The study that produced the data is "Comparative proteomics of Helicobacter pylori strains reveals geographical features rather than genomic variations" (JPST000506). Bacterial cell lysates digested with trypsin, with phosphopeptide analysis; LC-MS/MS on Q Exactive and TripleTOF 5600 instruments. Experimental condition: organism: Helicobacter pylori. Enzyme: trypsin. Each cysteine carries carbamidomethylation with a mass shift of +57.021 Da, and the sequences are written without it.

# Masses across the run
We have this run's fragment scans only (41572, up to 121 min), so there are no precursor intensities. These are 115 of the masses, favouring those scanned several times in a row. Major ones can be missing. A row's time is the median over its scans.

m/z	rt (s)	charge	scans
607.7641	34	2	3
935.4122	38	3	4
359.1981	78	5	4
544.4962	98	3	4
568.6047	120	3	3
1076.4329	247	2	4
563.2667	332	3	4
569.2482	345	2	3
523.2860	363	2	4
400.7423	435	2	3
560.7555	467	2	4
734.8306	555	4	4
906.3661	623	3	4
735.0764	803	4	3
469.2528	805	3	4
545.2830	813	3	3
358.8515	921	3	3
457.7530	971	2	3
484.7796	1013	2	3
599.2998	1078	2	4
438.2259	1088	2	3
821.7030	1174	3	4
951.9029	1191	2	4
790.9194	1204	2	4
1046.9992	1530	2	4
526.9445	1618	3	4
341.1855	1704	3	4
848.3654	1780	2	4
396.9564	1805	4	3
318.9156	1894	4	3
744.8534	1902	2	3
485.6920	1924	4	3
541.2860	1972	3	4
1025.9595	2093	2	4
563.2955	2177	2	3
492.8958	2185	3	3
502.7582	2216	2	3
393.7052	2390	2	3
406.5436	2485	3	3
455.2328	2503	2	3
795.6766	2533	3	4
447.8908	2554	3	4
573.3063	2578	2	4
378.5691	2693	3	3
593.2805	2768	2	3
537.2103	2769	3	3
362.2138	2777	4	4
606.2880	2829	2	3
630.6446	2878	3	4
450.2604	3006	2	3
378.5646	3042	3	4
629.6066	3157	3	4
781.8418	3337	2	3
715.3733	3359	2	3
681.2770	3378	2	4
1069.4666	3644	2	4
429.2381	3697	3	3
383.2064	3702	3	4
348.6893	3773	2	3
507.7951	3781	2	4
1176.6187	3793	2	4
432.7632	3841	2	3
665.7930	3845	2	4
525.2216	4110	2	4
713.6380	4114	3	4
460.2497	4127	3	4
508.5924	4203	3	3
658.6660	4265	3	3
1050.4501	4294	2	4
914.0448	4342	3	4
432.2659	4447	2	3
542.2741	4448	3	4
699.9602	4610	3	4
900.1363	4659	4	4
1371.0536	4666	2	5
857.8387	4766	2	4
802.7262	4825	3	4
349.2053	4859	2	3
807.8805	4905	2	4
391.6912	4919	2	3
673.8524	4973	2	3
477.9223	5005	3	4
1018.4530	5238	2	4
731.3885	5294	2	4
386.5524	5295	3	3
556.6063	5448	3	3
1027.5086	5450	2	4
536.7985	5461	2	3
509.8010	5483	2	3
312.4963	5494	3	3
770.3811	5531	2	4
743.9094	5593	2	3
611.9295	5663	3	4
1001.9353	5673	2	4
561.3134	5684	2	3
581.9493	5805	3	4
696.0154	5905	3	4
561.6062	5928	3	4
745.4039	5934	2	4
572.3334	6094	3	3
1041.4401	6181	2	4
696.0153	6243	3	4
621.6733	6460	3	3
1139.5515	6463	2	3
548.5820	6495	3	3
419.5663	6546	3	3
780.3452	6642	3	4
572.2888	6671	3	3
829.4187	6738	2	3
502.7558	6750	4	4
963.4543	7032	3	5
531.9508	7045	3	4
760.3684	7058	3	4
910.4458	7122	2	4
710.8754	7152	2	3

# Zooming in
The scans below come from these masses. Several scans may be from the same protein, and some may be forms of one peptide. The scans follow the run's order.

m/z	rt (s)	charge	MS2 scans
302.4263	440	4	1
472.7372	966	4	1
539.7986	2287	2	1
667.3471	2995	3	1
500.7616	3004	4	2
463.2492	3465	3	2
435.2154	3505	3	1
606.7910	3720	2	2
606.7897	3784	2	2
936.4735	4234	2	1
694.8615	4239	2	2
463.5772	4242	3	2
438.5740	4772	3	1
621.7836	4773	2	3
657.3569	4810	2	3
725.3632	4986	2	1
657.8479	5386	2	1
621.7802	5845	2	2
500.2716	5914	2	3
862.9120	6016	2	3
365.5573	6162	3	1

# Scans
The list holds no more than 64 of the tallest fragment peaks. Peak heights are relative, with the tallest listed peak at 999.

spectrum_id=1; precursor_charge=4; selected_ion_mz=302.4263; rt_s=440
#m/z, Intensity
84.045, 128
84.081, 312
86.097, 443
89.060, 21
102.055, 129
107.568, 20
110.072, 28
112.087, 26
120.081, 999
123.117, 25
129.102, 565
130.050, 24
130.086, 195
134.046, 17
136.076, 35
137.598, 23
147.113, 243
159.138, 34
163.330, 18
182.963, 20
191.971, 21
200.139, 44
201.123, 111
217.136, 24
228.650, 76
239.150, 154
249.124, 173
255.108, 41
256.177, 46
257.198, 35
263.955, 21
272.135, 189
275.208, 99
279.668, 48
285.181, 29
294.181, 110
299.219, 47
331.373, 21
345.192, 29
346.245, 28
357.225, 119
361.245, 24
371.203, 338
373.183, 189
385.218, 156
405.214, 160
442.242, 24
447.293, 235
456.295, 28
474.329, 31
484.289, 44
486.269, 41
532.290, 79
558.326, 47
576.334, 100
Annotation: 147.113 = y1 +K | 275.208 = y2 +K | 346.245 = y3 +A | 447.293 = y4 +T | 576.334 = y5 +E | 256.177 = b2 +VR | 371.203 = b3 +D | 484.289 = b4 +L | 129.102 = y1-H2O | 130.086 = y1-NH3 | 257.198 = y2-H2O | 558.326 = y5-H2O | 279.668 = y5-H2O++ | 239.150 = b2-NH3 | 120.081 = b2-NH3++ | 456.295 = a4 | 200.139 = int. AK | 272.135 = int. RD | 385.218 = int. RDL | 532.290 = int. RDLF | 84.045 = imm E-H2O | 84.081 = imm K-NH3 | 86.097 = imm L/I | 102.055 = imm E | 112.087 = imm R-NH3
Best match: VRDLFETAKK
Conf.: 99%
Protein: ATP-dependent zinc metalloprotease FtsH (ftsH, P71408)

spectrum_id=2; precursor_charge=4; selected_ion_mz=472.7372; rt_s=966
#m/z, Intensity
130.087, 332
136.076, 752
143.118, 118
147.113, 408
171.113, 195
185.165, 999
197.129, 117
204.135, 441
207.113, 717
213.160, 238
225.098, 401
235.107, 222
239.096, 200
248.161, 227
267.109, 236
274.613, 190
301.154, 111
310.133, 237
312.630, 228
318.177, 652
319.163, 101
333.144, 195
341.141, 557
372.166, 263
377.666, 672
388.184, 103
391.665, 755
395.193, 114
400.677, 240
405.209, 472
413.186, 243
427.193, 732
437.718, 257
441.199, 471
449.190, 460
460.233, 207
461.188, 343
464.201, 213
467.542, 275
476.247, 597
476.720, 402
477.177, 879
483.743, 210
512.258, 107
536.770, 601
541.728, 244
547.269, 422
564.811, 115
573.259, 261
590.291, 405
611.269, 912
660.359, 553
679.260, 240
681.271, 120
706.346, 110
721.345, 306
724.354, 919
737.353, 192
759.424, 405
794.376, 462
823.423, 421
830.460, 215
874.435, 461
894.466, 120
Annotation: 147.113 = y1 +K | 248.161 = y2 +T | 395.193 = y3 +M(+15.99) | 611.269 = y5 +SE | 724.354 = y6 +I | 823.423 = y7 +V | 894.466 = y8 +A | 721.345 = y13++ | 213.160 = b2 +IV | 130.087 = y1-NH3 | 547.269 = y5-CH4SO | 660.359 = y6-CH4SO | 706.346 = y6-H2O | 759.424 = y7-CH4SO | 830.460 = y8-CH4SO | 185.165 = a2 | 372.166 = int. AYH | 136.076 = imm Y
Best match: IVAYHESGHAVISEM(+15.99)TK
Conf.: 99%
Protein: ATP-dependent zinc metalloprotease FtsH (ftsH, P71408)

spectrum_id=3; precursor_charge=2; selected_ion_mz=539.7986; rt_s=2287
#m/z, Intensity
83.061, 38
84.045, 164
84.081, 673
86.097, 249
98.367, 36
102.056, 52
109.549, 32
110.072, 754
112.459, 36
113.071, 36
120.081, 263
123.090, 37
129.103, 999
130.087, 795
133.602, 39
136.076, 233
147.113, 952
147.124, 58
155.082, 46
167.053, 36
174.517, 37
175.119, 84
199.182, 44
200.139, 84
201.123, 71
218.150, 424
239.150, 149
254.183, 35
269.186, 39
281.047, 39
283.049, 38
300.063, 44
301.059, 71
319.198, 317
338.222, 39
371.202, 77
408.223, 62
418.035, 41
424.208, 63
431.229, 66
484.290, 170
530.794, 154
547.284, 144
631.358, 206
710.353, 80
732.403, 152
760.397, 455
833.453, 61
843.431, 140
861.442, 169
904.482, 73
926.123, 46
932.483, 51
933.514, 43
Relative to scan 1, the neutral mass is about 128.09 Da lighter. Shared peaks include that scan's b3, b4 and y1. Shifted by that mass: that scan's y3 to 218.150 (y2 here), y4 to 319.198 (y3 here).
Annotation: 147.113 = y1 +K | 218.150 = y2 +A | 319.198 = y3 +T | 371.202 = b3 +VRD | 484.290 = b4 +L | 631.358 = b5 +F | 760.397 = b6 +E | 861.442 = b7 +T | 431.229 = b7++ | 932.483 = b8 +A | 129.103 = y1-H2O | 130.087 = y1-NH3 | 200.139 = y2-H2O | 201.123 = y2-NH3 | 239.150 = b2-NH3 | 843.431 = b7-H2O | 732.403 = a6 | 833.453 = a7 | 530.794 = parent-H2O++ | 84.045 = imm E-H2O | 84.081 = imm K-NH3 | 86.097 = imm L/I | 102.056 = imm E | 120.081 = imm F
Best match: VRDLFETAK
Conf.: 99%
Protein: ATP-dependent zinc metalloprotease FtsH (ftsH, P71408)

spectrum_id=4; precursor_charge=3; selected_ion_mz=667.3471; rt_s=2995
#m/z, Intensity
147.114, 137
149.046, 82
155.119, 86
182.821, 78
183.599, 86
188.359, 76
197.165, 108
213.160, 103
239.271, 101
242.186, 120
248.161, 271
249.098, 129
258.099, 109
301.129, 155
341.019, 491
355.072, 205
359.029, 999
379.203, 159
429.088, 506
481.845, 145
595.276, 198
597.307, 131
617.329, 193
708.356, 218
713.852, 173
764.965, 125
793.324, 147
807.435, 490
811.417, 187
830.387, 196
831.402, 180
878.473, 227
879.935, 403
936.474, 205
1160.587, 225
Annotation: 147.114 = y1 +K | 248.161 = y2 +T | 379.203 = y3 +M | 595.276 = y5 +SE | 708.356 = y6 +I | 807.435 = y7 +V | 878.473 = y8 +A | 830.387 = y15++ | 879.935 = y16++ +V | 936.474 = y17++ +I | 242.186 = b2 +KI | 597.307 = b11++ | 811.417 = b15++
Best match: KIVAYHESGHAVISEMTK
Conf.: 99%
Protein: ATP-dependent zinc metalloprotease FtsH (ftsH, P71408)

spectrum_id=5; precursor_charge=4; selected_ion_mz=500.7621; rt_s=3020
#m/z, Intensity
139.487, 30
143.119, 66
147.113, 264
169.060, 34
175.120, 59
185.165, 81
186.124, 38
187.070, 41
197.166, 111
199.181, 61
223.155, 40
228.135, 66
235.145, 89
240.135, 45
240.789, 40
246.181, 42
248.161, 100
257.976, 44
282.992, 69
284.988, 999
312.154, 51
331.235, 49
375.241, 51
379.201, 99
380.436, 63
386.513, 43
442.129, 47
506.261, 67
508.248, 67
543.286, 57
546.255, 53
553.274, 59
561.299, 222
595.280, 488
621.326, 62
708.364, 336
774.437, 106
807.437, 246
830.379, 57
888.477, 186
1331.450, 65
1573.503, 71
Same neutral mass as scan 4, at another charge and at about the same time. Shared peaks include that scan's y1, y2, y3, y5, y6, y7 and y15++.
Annotation: 147.113 = y1 +K | 248.161 = y2 +T | 379.201 = y3 +M | 508.248 = y4 +E | 595.280 = y5 +S | 708.364 = y6 +I | 807.437 = y7 +V | 830.379 = y15++ | 553.274 = b10-NH3++
Best match: KIVAYHESGHAVISEMTK
Conf.: 90%
Protein: ATP-dependent zinc metalloprotease FtsH (ftsH, P71408)

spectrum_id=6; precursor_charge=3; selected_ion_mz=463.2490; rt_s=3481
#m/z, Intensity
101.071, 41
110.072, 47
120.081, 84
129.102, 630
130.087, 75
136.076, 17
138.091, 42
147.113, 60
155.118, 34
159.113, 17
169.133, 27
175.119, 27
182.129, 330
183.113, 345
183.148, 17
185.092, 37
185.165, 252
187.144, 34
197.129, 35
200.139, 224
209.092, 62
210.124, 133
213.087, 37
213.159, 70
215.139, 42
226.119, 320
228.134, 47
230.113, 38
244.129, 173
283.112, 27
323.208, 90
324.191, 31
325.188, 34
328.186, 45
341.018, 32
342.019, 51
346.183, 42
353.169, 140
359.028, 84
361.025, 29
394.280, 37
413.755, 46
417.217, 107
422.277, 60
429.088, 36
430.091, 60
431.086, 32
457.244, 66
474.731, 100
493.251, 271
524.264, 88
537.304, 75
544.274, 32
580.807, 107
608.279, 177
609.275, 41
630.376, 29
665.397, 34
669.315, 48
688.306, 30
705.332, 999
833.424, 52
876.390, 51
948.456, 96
Annotation: 175.119 = y1 +R | 346.183 = y3 +NG | 493.251 = y4 +F | 608.279 = y5 +D | 705.332 = y6 +P | 353.169 = y6++ | 833.424 = y7 +K | 417.217 = y7++ | 948.456 = y8 +D | 474.731 = y8++ | 524.264 = y9++ +V | 580.807 = y10++ +L | 228.134 = b2 +QV | 688.306 = y6-NH3 | 210.124 = b2-H2O | 323.208 = b3-H2O | 324.191 = b3-NH3 | 422.277 = b4-H2O | 537.304 = b5-H2O | 665.397 = b6-H2O | 101.071 = a1 | 200.139 = a2 | 457.244 = parent-H2O+++ | 185.092 = int. PD-CO | 185.165 = int. VL-CO | 213.087 = int. PD | 213.159 = int. VL | 244.129 = int. DK | 328.186 = int. LVD | 120.081 = imm F
Best match: QVLVDKPDFNGR
Conf.: 99%
Protein: ATP-dependent zinc metalloprotease FtsH (ftsH, P71408)

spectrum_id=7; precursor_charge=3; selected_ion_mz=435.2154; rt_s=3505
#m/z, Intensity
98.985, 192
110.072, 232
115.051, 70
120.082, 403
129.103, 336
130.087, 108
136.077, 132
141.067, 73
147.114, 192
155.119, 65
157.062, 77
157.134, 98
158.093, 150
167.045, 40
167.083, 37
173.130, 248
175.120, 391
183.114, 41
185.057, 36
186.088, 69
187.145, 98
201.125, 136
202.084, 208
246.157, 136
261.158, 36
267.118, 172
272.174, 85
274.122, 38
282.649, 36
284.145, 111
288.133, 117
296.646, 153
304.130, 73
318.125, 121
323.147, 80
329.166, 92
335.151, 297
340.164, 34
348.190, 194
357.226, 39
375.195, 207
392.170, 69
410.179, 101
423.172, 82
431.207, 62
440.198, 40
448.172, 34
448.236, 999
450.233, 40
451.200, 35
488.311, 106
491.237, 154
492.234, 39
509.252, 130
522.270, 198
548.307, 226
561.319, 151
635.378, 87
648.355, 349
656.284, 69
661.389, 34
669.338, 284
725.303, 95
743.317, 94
Annotation: no assignments
Best match: unassigned

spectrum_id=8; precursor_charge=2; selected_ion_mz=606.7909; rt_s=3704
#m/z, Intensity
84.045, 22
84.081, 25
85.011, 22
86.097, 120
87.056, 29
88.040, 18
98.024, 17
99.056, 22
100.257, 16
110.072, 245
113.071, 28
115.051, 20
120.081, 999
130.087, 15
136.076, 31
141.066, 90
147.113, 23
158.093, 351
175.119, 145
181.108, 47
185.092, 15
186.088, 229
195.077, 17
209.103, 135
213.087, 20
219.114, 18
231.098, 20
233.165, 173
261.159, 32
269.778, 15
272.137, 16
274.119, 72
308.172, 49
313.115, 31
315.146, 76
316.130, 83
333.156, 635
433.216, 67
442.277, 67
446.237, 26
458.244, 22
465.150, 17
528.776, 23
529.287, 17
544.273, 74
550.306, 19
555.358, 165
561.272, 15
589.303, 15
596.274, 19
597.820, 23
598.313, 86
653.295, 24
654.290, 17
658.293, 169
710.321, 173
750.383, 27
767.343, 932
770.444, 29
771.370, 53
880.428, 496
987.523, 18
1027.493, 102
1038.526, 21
Annotation: 175.119 = y1 +R | 433.216 = y4 +GSN | 596.274 = y5 +Y | 653.295 = y6 +G | 710.321 = y7 +G | 767.343 = y8 +G | 880.428 = y9 +L | 1027.493 = y10 +F | 186.088 = b2 +NA | 333.156 = b3 +F | 446.237 = b4 +L | 272.137 = y2-NH3 | 315.146 = b3-H2O | 316.130 = b3-NH3 | 87.056 = a1 | 158.093 = a2 | 115.051 = int. GG | 219.114 = int. AF | 233.165 = int. FL-CO | 261.159 = int. FL | 86.097 = imm L/I | 120.081 = imm F | 136.076 = imm Y
Best match: NAFLGGGYGSNR
Conf.: 99%
Protein: a variant or close relative of ATP-dependent zinc metalloprotease FtsH (ftsH, P71408)

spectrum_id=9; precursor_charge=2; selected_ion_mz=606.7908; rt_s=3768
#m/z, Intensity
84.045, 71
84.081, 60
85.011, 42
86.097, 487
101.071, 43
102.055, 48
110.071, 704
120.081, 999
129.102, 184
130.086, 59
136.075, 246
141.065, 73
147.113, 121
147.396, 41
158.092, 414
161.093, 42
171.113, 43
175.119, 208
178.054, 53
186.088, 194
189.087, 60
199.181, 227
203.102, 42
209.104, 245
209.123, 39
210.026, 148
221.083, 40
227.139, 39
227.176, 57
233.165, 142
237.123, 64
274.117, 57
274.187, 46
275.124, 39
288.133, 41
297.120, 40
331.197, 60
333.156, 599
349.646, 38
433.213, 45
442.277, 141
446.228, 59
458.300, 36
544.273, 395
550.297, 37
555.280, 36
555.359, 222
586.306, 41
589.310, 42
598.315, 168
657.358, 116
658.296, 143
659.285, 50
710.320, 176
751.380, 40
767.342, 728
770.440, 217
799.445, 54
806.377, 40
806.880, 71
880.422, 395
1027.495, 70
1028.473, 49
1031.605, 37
The same precursor as scan 8. Recurring here: that scan's b2, b3, y1, y4, y7, y8, y9 and y10.
Annotation: 175.119 = y1 +R | 433.213 = y4 +GSN | 710.320 = y7 +GGY | 767.342 = y8 +G | 880.422 = y9 +L | 1027.495 = y10 +F | 186.088 = b2 +NA | 333.156 = b3 +F | 158.092 = a2 | 171.113 = int. LG | 86.097 = imm L/I | 120.081 = imm F | 136.075 = imm Y
Best match: NAFLGGGYGSNR
Conf.: 99%
Protein: a variant or close relative of ATP-dependent zinc metalloprotease FtsH (ftsH, P71408)

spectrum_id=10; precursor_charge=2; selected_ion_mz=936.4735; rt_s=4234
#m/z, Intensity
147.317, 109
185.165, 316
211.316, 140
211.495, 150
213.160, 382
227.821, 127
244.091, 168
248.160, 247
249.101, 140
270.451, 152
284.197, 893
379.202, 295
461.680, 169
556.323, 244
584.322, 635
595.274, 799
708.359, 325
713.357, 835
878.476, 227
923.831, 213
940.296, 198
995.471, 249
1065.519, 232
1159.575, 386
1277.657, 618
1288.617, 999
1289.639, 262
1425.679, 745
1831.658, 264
Against scan 2, this peptide measures about 15.99 Da lighter. Recurring here: scan 2's b2 and y2. Shifted by that mass: scan 2's y3 to 379.202, y5 to 595.274, y6 to 708.359, y8 to 878.476.
Annotation: 248.160 = y2 +TK | 379.202 = y3 +M | 595.274 = y5 +SE | 708.359 = y6 +I | 878.476 = y8 +AV | 1159.575 = y11 +SGH | 1288.617 = y12 +E | 1425.679 = y13 +H | 213.160 = b2 +IV | 284.197 = b3 +A | 584.322 = b5 +YH | 713.357 = b6 +E | 1065.519 = b10 | 1277.657 = b12 +VI | 185.165 = a2 | 556.323 = a5
Best match: IVAYHESGHAVISEMTK
Conf.: 99%
Protein: ATP-dependent zinc metalloprotease FtsH (ftsH, P71408)

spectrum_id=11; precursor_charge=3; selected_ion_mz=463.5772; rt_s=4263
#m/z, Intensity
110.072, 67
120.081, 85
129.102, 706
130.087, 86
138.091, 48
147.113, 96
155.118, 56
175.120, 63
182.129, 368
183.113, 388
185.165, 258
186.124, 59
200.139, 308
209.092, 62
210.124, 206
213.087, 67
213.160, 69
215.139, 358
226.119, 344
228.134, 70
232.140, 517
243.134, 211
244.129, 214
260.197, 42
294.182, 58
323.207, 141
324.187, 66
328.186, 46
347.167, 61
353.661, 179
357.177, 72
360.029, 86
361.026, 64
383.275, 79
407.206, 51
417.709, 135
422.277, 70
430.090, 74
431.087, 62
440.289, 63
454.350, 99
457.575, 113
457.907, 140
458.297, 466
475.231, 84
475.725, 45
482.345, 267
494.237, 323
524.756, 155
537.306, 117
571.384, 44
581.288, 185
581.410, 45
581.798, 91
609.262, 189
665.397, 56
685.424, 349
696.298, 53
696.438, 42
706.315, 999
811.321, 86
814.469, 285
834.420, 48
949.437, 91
Compared with scan 6, the neutral mass is about 0.98 Da heavier. Shared peaks include scan 6's b2 and y1. Moved by the same mass, divided by the ion's charge: that scan's y3 to 347.167, y4 to 494.237, y5 to 609.262, y6 to 706.315, y6++ to 353.661.
Annotation: 175.120 = y1 +R | 232.140 = y2 +G | 347.167 = y3 +N(+0.98) | 494.237 = y4 +F | 609.262 = y5 +D | 706.315 = y6 +P | 353.661 = y6++ | 417.709 = y7++ +K | 949.437 = y8 +D | 524.756 = y9++ +V | 228.134 = b2 +QV | 440.289 = b4 +LV | 210.124 = b2-H2O | 323.207 = b3-H2O | 422.277 = b4-H2O | 537.306 = b5-H2O | 665.397 = b6-H2O | 200.139 = a2 | 457.575 = parent-H2O+++ | 185.165 = int. VL-CO | 213.087 = int. PD | 213.160 = int. VL | 244.129 = int. DK | 328.186 = int. LVD | 120.081 = imm F | 457.907 = parent-H2O+++ 13C
Best match: QVLVDKPDFN(+0.98)GR
Conf.: 99%
Protein: ATP-dependent zinc metalloprotease FtsH (ftsH, P71408)

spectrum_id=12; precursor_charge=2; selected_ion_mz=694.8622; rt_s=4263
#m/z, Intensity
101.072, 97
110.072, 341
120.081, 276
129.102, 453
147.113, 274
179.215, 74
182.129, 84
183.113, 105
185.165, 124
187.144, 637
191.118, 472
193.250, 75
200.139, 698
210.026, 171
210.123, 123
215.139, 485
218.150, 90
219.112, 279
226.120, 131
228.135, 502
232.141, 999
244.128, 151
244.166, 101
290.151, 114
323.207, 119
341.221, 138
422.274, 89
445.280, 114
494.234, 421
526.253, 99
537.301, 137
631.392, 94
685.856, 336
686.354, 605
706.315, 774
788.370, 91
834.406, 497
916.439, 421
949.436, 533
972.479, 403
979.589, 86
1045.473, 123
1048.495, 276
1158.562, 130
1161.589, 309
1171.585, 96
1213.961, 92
The same neutral mass as scan 11, at another charge and at about the same time. Recurring here: scan 11's b2, y2, y4, y6 and y8.
Annotation: 232.141 = y2 +GR | 494.234 = y4 +FN(+0.98) | 706.315 = y6 +PD | 834.406 = y7 +K | 949.436 = y8 +D | 1048.495 = y9 +V | 1161.589 = y10 +L | 228.135 = b2 +QV | 341.221 = b3 +L | 210.123 = b2-H2O | 323.207 = b3-H2O | 422.274 = b4-H2O | 537.301 = b5-H2O | 101.072 = a1 | 200.139 = a2 | 685.856 = parent-H2O++ | 686.354 = parent-NH3++ | 244.128 = int. DK | 120.081 = imm F
Best match: QVLVDKPDFN(+0.98)GR
Conf.: 98%
Protein: ATP-dependent zinc metalloprotease FtsH (ftsH, P71408)

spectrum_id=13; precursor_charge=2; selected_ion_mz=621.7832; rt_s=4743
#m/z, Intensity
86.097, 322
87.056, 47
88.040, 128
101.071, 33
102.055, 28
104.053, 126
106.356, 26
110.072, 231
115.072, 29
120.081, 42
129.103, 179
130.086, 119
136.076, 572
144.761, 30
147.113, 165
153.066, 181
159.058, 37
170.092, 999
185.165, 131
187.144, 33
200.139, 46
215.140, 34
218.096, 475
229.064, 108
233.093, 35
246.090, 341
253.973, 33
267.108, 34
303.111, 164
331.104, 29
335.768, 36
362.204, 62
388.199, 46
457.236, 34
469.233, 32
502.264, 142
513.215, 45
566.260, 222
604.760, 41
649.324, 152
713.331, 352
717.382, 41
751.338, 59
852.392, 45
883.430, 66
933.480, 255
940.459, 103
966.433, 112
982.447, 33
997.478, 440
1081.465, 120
Annotation: 147.113 = y1 +K | 362.204 = y4 +GSA | 566.260 = y6 +GM(+15.99) | 713.331 = y7 +F | 883.430 = y9 +GI | 940.459 = y10 +G | 997.478 = y11 +G | 246.090 = b2 +NM | 303.111 = b3 +G | 129.103 = y1-H2O | 130.086 = y1-NH3 | 200.139 = y2-H2O | 502.264 = y6-CH4SO | 933.480 = y11-CH4SO | 229.064 = b2-NH3 | 513.215 = b6-NH3 | 87.056 = a1 | 218.096 = a2 | 86.097 = imm L/I | 104.053 = imm M | 120.081 = imm F
Best match: NMGGGIFGM(+15.99)GSAK
Conf.: 99%
Protein: ATP-dependent zinc metalloprotease FtsH (ftsH, P71408)

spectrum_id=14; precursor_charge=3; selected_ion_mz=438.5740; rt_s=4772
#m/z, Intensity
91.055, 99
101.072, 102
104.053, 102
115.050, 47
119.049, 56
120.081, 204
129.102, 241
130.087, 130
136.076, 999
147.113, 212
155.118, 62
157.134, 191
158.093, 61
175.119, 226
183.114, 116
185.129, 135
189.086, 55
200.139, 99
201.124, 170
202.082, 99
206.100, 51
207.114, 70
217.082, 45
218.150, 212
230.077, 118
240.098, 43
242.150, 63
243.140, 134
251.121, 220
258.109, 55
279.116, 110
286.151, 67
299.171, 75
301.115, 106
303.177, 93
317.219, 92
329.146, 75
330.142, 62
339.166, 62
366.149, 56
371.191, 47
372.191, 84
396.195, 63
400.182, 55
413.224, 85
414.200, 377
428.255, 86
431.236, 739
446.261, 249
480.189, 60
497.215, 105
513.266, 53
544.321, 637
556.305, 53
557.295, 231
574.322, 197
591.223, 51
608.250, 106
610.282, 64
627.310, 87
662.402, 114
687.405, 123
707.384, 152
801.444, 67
Annotation: 147.113 = y1 +K | 218.150 = y2 +A | 317.219 = y3 +V | 446.261 = y4 +E | 574.322 = y5 +Q | 687.405 = y6 +L | 801.444 = y7 +N | 185.129 = b2 +LA | 299.171 = b3 +N | 414.200 = b4 +D | 513.266 = b5 +V | 627.310 = b6 +N | 129.102 = y1-H2O | 130.087 = y1-NH3 | 200.139 = y2-H2O | 201.124 = y2-NH3 | 428.255 = y4-H2O | 556.305 = y5-H2O | 557.295 = y5-NH3 | 610.282 = b6-NH3 | 157.134 = a2 | 301.115 = int. AND | 329.146 = int. NDV | 371.191 = int. LQE | 400.182 = int. ANDV | 101.072 = imm Q
Best match: LANDVNLQEVAK
Conf.: 99%
Protein: ATP-dependent zinc metalloprotease FtsH (ftsH, P71408)
Looks chimeric with: MFSNQYIQQR [z=3] - 175.119 = y1 | 279.116 = b2 | 303.177 = y2 | 366.149 = b3 | 431.236 = y3 | 480.189 = b4 | 544.321 = y4 | 608.250 = b5 | 707.384 = y5

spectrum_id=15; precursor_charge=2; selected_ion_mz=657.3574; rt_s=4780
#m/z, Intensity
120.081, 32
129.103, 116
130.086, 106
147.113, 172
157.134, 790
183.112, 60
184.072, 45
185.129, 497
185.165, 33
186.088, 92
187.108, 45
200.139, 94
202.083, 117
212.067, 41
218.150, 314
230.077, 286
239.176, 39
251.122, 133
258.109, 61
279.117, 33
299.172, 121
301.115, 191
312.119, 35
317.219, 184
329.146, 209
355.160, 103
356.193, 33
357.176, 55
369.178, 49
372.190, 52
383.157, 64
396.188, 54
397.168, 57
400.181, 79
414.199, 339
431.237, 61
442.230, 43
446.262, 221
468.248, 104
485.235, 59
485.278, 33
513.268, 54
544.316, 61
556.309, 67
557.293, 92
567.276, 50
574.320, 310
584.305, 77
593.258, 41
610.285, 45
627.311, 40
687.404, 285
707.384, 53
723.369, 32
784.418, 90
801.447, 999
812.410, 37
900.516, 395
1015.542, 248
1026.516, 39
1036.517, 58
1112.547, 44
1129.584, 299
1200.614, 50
The same neutral mass as scan 14, at another charge and at about the same time. Recurring here: scan 14's b6, y1, y2, y3, y4, y5, y6 and y7.
Annotation: 147.113 = y1 +K | 218.150 = y2 +A | 317.219 = y3 +V | 446.262 = y4 +E | 574.320 = y5 +Q | 687.404 = y6 +L | 801.447 = y7 +N | 900.516 = y8 +V | 1015.542 = y9 +D | 1129.584 = y10 +N | 1200.614 = y11 +A | 185.129 = b2 +LA | 299.172 = b3 +N | 414.199 = b4 +D | 513.268 = b5 +V | 627.311 = b6 +N | 129.103 = y1-H2O | 130.086 = y1-NH3 | 200.139 = y2-H2O | 556.309 = y5-H2O | 557.293 = y5-NH3 | 784.418 = y7-NH3 | 396.188 = b4-H2O | 397.168 = b4-NH3 | 610.285 = b6-NH3 | 723.369 = b7-NH3 | 157.134 = a2 | 186.088 = int. AN | 202.083 = int. ND-CO | 230.077 = int. ND | 258.109 = int. QE | 301.115 = int. AND | 329.146 = int. NDV | 356.193 = int. NLQ | 357.176 = int. QEV | 400.181 = int. ANDV | 442.230 = int. DVNL | 485.235 = int. NLQE
Best match: LANDVNLQEVAK
Conf.: 99%
Protein: ATP-dependent zinc metalloprotease FtsH (ftsH, P71408)

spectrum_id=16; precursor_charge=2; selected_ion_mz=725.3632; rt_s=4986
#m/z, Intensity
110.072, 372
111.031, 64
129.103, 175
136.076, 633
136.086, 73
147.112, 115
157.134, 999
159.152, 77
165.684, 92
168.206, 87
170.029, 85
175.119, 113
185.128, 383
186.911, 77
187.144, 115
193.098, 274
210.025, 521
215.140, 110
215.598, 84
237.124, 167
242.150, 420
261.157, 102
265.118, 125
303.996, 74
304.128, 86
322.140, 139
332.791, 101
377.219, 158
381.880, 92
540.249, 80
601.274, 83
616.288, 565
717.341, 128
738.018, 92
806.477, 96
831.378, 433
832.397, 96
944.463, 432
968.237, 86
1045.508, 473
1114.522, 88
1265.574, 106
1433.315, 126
Annotation: 147.112 = y1 +K | 261.157 = y2 +N | 616.288 = y5 +PEE | 717.341 = y6 +T | 831.378 = y7 +N | 944.463 = y8 +L | 1045.508 = y9 +T | 185.128 = b2 +AL | 242.150 = b3 +G | 129.103 = y1-H2O | 157.134 = a2 | 187.144 = int. TL-CO | 215.140 = int. TL | 237.124 = int. YT-CO | 265.118 = int. YT | 304.128 = int. GYT-H2O | 322.140 = int. GYT | 136.076 = imm Y
Best match: ALGYTLNTPEENK
Conf.: 99%
Protein: ATP-dependent zinc metalloprotease FtsH (ftsH, P71408)

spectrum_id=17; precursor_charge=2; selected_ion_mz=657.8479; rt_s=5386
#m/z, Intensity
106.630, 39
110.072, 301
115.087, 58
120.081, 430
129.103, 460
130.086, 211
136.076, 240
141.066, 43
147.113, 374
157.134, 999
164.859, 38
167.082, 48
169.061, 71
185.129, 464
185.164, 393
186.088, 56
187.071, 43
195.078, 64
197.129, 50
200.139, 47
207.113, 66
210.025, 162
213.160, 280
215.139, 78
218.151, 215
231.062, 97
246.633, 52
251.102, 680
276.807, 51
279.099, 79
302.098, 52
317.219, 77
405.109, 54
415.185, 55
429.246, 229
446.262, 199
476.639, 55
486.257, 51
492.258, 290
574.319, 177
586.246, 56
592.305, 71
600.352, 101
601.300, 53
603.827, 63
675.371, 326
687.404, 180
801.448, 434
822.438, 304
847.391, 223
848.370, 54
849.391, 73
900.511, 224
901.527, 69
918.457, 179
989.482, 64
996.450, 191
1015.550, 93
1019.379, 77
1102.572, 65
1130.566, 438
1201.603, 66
Relative to scan 15, the neutral mass is about 0.98 Da heavier. Recurring here: scan 15's y2, y3, y4, y5, y6, y7, y8 and y9. Moved by the same mass: scan 15's b4 to 415.185, y10 to 1130.566, y11 to 1201.603.
Annotation: 147.113 = y1 +K | 218.151 = y2 +A | 317.219 = y3 +V | 446.262 = y4 +E | 574.319 = y5 +Q | 687.404 = y6 +L | 801.448 = y7 +N | 900.511 = y8 +V | 1015.550 = y9 +D | 1130.566 = y10 +N(+0.98) | 1201.603 = y11 +A | 601.300 = y11++ | 185.129 = b2 +LA | 415.185 = b4 +N(+0.98)D | 129.103 = y1-H2O | 130.086 = y1-NH3 | 200.139 = y2-H2O | 592.305 = y11-H2O++ | 157.134 = a2 | 302.098 = int. AN(+0.98)D
Best match: LAN(+0.98)DVNLQEVAK
Conf.: 99%
Protein: ATP-dependent zinc metalloprotease FtsH (ftsH, P71408)

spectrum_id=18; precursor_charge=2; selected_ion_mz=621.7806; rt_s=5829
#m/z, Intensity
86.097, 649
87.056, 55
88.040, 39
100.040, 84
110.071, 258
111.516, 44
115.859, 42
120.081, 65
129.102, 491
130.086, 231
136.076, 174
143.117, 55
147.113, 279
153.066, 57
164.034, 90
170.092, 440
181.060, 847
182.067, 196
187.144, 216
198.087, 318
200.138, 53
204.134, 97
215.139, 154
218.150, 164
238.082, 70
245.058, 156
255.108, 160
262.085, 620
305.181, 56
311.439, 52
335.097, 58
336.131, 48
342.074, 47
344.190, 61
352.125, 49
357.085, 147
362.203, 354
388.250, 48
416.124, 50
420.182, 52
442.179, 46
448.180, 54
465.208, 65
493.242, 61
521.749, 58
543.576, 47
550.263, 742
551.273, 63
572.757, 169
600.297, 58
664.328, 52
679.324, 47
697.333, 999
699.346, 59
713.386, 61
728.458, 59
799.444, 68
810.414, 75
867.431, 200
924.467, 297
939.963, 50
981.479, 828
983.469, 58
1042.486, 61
Annotation: 147.113 = y1 +K | 218.150 = y2 +A | 305.181 = y3 +S | 362.203 = y4 +G | 493.242 = y5 +M | 550.263 = y6 +G | 697.333 = y7 +F | 810.414 = y8 +I | 867.431 = y9 +G | 924.467 = y10 +G | 981.479 = y11 +G | 262.085 = b2 +NM(+15.99) | 129.102 = y1-H2O | 130.086 = y1-NH3 | 200.138 = y2-H2O | 344.190 = y4-H2O | 679.324 = y7-H2O | 198.087 = b2-CH4SO | 245.058 = b2-NH3 | 255.108 = b3-CH4SO | 416.124 = b5-NH3 | 87.056 = a1 | 86.097 = imm L/I | 120.081 = imm F
Best match: NM(+15.99)GGGIFGMGSAK
Conf.: 90%
Protein: ATP-dependent zinc metalloprotease FtsH (ftsH, P71408)

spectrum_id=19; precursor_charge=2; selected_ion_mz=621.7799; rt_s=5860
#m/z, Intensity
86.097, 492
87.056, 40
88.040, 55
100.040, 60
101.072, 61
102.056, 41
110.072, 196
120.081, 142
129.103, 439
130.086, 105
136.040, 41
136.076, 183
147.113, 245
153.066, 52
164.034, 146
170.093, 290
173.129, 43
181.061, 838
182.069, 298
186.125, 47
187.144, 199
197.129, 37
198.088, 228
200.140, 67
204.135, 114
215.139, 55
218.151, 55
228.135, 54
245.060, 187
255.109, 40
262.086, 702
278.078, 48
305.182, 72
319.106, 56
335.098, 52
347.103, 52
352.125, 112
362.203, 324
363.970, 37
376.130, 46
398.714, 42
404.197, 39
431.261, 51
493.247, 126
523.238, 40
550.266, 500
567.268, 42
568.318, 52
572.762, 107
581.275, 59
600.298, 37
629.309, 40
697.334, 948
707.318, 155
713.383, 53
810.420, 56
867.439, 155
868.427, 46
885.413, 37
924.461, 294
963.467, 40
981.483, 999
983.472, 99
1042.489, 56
Same precursor as scan 18. Recurring here: scan 18's y4, y5, y6, y7, y8, y9, y10 and y11.
Annotation: 147.113 = y1 +K | 218.151 = y2 +A | 305.182 = y3 +S | 362.203 = y4 +G | 493.247 = y5 +M | 550.266 = y6 +G | 697.334 = y7 +F | 810.420 = y8 +I | 867.439 = y9 +G | 924.461 = y10 +G | 981.483 = y11 +G | 262.086 = b2 +NM(+15.99) | 319.106 = b3 +G | 376.130 = b4 +G | 129.103 = y1-H2O | 130.086 = y1-NH3 | 200.140 = y2-H2O | 963.467 = y11-H2O | 198.088 = b2-CH4SO | 245.060 = b2-NH3 | 255.109 = b3-CH4SO | 629.309 = b7-CH4SO | 87.056 = a1 | 228.135 = int. GGI | 86.097 = imm L/I | 120.081 = imm F
Best match: NM(+15.99)GGGIFGMGSAK
Conf.: 90%
Protein: ATP-dependent zinc metalloprotease FtsH (ftsH, P71408)

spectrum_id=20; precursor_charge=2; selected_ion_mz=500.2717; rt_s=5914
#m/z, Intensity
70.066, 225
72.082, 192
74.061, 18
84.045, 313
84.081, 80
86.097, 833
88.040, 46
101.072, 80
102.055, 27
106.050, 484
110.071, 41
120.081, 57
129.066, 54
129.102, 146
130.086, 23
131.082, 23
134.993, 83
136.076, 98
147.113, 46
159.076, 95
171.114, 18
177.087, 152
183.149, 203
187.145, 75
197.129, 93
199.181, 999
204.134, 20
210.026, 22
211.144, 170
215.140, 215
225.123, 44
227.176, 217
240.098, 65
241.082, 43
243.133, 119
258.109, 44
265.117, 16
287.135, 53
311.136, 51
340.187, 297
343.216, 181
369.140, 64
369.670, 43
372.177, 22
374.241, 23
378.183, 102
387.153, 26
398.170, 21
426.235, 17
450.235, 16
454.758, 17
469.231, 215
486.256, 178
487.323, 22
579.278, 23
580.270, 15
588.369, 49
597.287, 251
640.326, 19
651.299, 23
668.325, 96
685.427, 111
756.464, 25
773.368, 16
Annotation: 106.050 = y1 +S | 177.087 = y2 +A | 773.368 = y7 | 227.176 = b2 +LI | 88.040 = y1-H2O | 159.076 = y2-H2O | 287.135 = y3-H2O | 199.181 = a2 | 183.149 = int. IP-CO | 211.144 = int. IP | 215.140 = int. LE-CO | 225.123 = int. LE-H2O | 240.098 = int. EQ-H2O | 243.133 = int. LE | 258.109 = int. EQ | 340.187 = int. PLE | 369.140 = int. EEQ-H2O | 372.177 = int. LEE | 387.153 = int. EEQ | 469.231 = int. PLEE | 597.287 = int. PLEEQ | 668.325 = int. PLEEQA | 70.066 = imm P | 84.045 = imm E-H2O | 86.097 = imm L/I | 101.072 = imm Q | 102.055 = imm E
Best match: LIPLEEQAS
Conf.: 90%
Protein: ATP-dependent zinc metalloprotease FtsH (ftsH, P71408)

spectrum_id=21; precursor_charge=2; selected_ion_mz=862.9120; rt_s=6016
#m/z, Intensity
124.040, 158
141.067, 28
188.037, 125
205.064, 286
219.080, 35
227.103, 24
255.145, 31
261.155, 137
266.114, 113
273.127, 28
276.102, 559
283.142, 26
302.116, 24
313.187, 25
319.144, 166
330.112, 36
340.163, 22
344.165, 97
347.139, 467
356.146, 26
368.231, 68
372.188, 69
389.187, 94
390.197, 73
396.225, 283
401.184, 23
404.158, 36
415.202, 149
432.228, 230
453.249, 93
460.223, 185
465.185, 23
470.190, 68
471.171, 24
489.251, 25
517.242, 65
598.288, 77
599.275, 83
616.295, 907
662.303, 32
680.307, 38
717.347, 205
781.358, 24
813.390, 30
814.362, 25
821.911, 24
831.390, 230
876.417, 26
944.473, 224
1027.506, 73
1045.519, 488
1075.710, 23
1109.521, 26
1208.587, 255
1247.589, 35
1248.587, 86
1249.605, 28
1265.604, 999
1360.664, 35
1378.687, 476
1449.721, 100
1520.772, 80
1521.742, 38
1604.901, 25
Compared with scan 16, this peptide measures about 275.10 Da heavier. Shared peaks include that scan's y2, y5, y6, y7, y8 and y9. Moved by the same mass: that scan's b2 to 460.223 (b5 here), b3 to 517.242 (b6 here).
Annotation: 261.155 = y2 +NK | 390.197 = y3 +E | 616.295 = y5 +PE | 717.347 = y6 +T | 831.390 = y7 +N | 944.473 = y8 +L | 1045.519 = y9 +T | 1208.587 = y10 +Y | 1265.604 = y11 +G | 1378.687 = y12 +L | 1449.721 = y13 +A | 1520.772 = y14 +A | 205.064 = b2 +GM(+15.99) | 276.102 = b3 +A | 347.139 = b4 +A | 460.223 = b5 +L | 517.242 = b6 +G | 680.307 = b7 +Y | 781.358 = b8 +T | 1109.521 = b11 +LNT | 372.188 = y3-H2O | 598.288 = y5-H2O | 599.275 = y5-NH3 | 814.362 = y7-NH3 | 1027.506 = y9-H2O | 1247.589 = y11-H2O | 1248.587 = y11-NH3 | 1360.664 = y12-H2O | 141.067 = b2-CH4SO | 283.142 = b4-CH4SO | 396.225 = b5-CH4SO | 453.249 = b6-CH4SO | 662.303 = b7-H2O | 876.417 = b9-H2O | 319.144 = a4 | 432.228 = a5 | 489.251 = a6 | 219.080 = int. M(+15.99)A | 227.103 = int. PE | 313.187 = int. AALG | 356.146 = int. PEE | 470.190 = int. PEEN
Best match: GM(+15.99)AALGYTLNTPEENK
Conf.: 99%
Protein: ATP-dependent zinc metalloprotease FtsH (ftsH, P71408)

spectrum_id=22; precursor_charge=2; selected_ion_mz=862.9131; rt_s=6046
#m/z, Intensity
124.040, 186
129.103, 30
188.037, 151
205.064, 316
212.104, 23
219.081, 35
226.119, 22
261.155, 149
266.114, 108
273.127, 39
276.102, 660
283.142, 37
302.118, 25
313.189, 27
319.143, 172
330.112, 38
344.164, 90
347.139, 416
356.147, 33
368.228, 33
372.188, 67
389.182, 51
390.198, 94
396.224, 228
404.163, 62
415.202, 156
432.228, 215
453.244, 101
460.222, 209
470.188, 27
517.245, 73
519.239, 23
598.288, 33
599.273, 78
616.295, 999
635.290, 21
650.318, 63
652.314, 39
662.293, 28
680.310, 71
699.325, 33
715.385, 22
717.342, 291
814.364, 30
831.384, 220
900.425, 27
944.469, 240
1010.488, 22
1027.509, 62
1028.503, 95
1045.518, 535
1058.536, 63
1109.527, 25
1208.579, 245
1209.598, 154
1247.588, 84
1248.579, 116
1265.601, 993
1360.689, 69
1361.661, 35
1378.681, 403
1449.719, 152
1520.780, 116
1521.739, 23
The same precursor as scan 21. Shared peaks include that scan's y6, y7, y8, y9, y10, y11, y12 and y13.
Annotation: 261.155 = y2 +NK | 390.198 = y3 +E | 519.239 = y4 +E | 616.295 = y5 +P | 717.342 = y6 +T | 831.384 = y7 +N | 944.469 = y8 +L | 1045.518 = y9 +T | 1208.579 = y10 +Y | 1265.601 = y11 +G | 1378.681 = y12 +L | 1449.719 = y13 +A | 205.064 = b2 +GM(+15.99) | 276.102 = b3 +A | 347.139 = b4 +A | 460.222 = b5 +L | 517.245 = b6 +G | 680.310 = b7 +Y | 1109.527 = b11 | 129.103 = y1-H2O | 372.188 = y3-H2O | 598.288 = y5-H2O | 599.273 = y5-NH3 | 699.325 = y6-H2O | 814.364 = y7-NH3 | 1027.509 = y9-H2O | 1247.588 = y11-H2O | 1248.579 = y11-NH3 | 1361.661 = y12-NH3 | 212.104 = b3-CH4SO | 283.142 = b4-CH4SO | 396.224 = b5-CH4SO | 453.244 = b6-CH4SO | 662.293 = b7-H2O | 319.143 = a4 | 432.228 = a5 | 652.314 = a7 | 219.081 = int. M(+15.99)A | 313.189 = int. AALG | 356.147 = int. PEE | 470.188 = int. PEEN
Best match: GM(+15.99)AALGYTLNTPEENK
Conf.: 99%
Protein: ATP-dependent zinc metalloprotease FtsH (ftsH, P71408)

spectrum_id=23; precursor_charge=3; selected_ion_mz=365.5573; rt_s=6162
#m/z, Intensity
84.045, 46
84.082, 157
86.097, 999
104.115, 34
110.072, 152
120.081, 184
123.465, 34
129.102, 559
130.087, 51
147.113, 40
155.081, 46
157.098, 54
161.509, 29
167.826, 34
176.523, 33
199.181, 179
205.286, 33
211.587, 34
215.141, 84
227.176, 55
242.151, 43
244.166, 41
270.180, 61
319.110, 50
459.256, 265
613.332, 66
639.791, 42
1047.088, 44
Annotation: 147.113 = y1 +K | 459.256 = y5 | 613.332 = y7 +GP | 157.098 = b2 +GV | 270.180 = b3 +L | 130.087 = y1-NH3 | 129.102 = a2 | 155.081 = int. GP | 199.181 = int. LL-CO | 227.176 = int. LL | 84.082 = imm K-NH3 | 86.097 = imm L/I
Best match: GVLLVGPPGTGK
Conf.: 90%
Protein: ATP-dependent zinc metalloprotease FtsH (ftsH, P71408)

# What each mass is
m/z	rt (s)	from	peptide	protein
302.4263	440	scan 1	VRDLFETAKK	ftsH
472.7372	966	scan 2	IVAYHESGHAVISEM(+15.99)TK	ftsH
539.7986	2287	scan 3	VRDLFETAK	ftsH
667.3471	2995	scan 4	KIVAYHESGHAVISEMTK	ftsH
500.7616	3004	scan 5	KIVAYHESGHAVISEMTK	ftsH
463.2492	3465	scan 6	QVLVDKPDFNGR	ftsH
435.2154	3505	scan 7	unlabelled	-
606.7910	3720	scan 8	NAFLGGGYGSNR	a variant or close relative of ftsH
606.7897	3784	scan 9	NAFLGGGYGSNR	a variant or close relative of ftsH
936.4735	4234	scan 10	IVAYHESGHAVISEMTK	ftsH
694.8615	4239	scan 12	QVLVDKPDFN(+0.98)GR	ftsH
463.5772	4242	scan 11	QVLVDKPDFN(+0.98)GR	ftsH
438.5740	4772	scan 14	LANDVNLQEVAK	ftsH
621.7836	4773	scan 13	NMGGGIFGM(+15.99)GSAK	ftsH
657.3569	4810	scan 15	LANDVNLQEVAK	ftsH
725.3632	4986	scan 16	ALGYTLNTPEENK	ftsH
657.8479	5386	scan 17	LAN(+0.98)DVNLQEVAK	ftsH
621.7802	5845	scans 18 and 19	NM(+15.99)GGGIFGMGSAK	ftsH
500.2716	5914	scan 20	LIPLEEQAS	ftsH
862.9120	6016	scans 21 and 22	GM(+15.99)AALGYTLNTPEENK	ftsH
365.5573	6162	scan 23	GVLLVGPPGTGK	ftsH

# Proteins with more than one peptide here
- Scans 1, 2, 3, 4, 5, 6, 8, 9, 10, 11, 12, 13, 14, 15, 16, 17, 18, 19, 20, 21, 22 and 23: 12 peptides of ATP-dependent zinc metalloprotease FtsH (ftsH, P71408) or of its close relatives.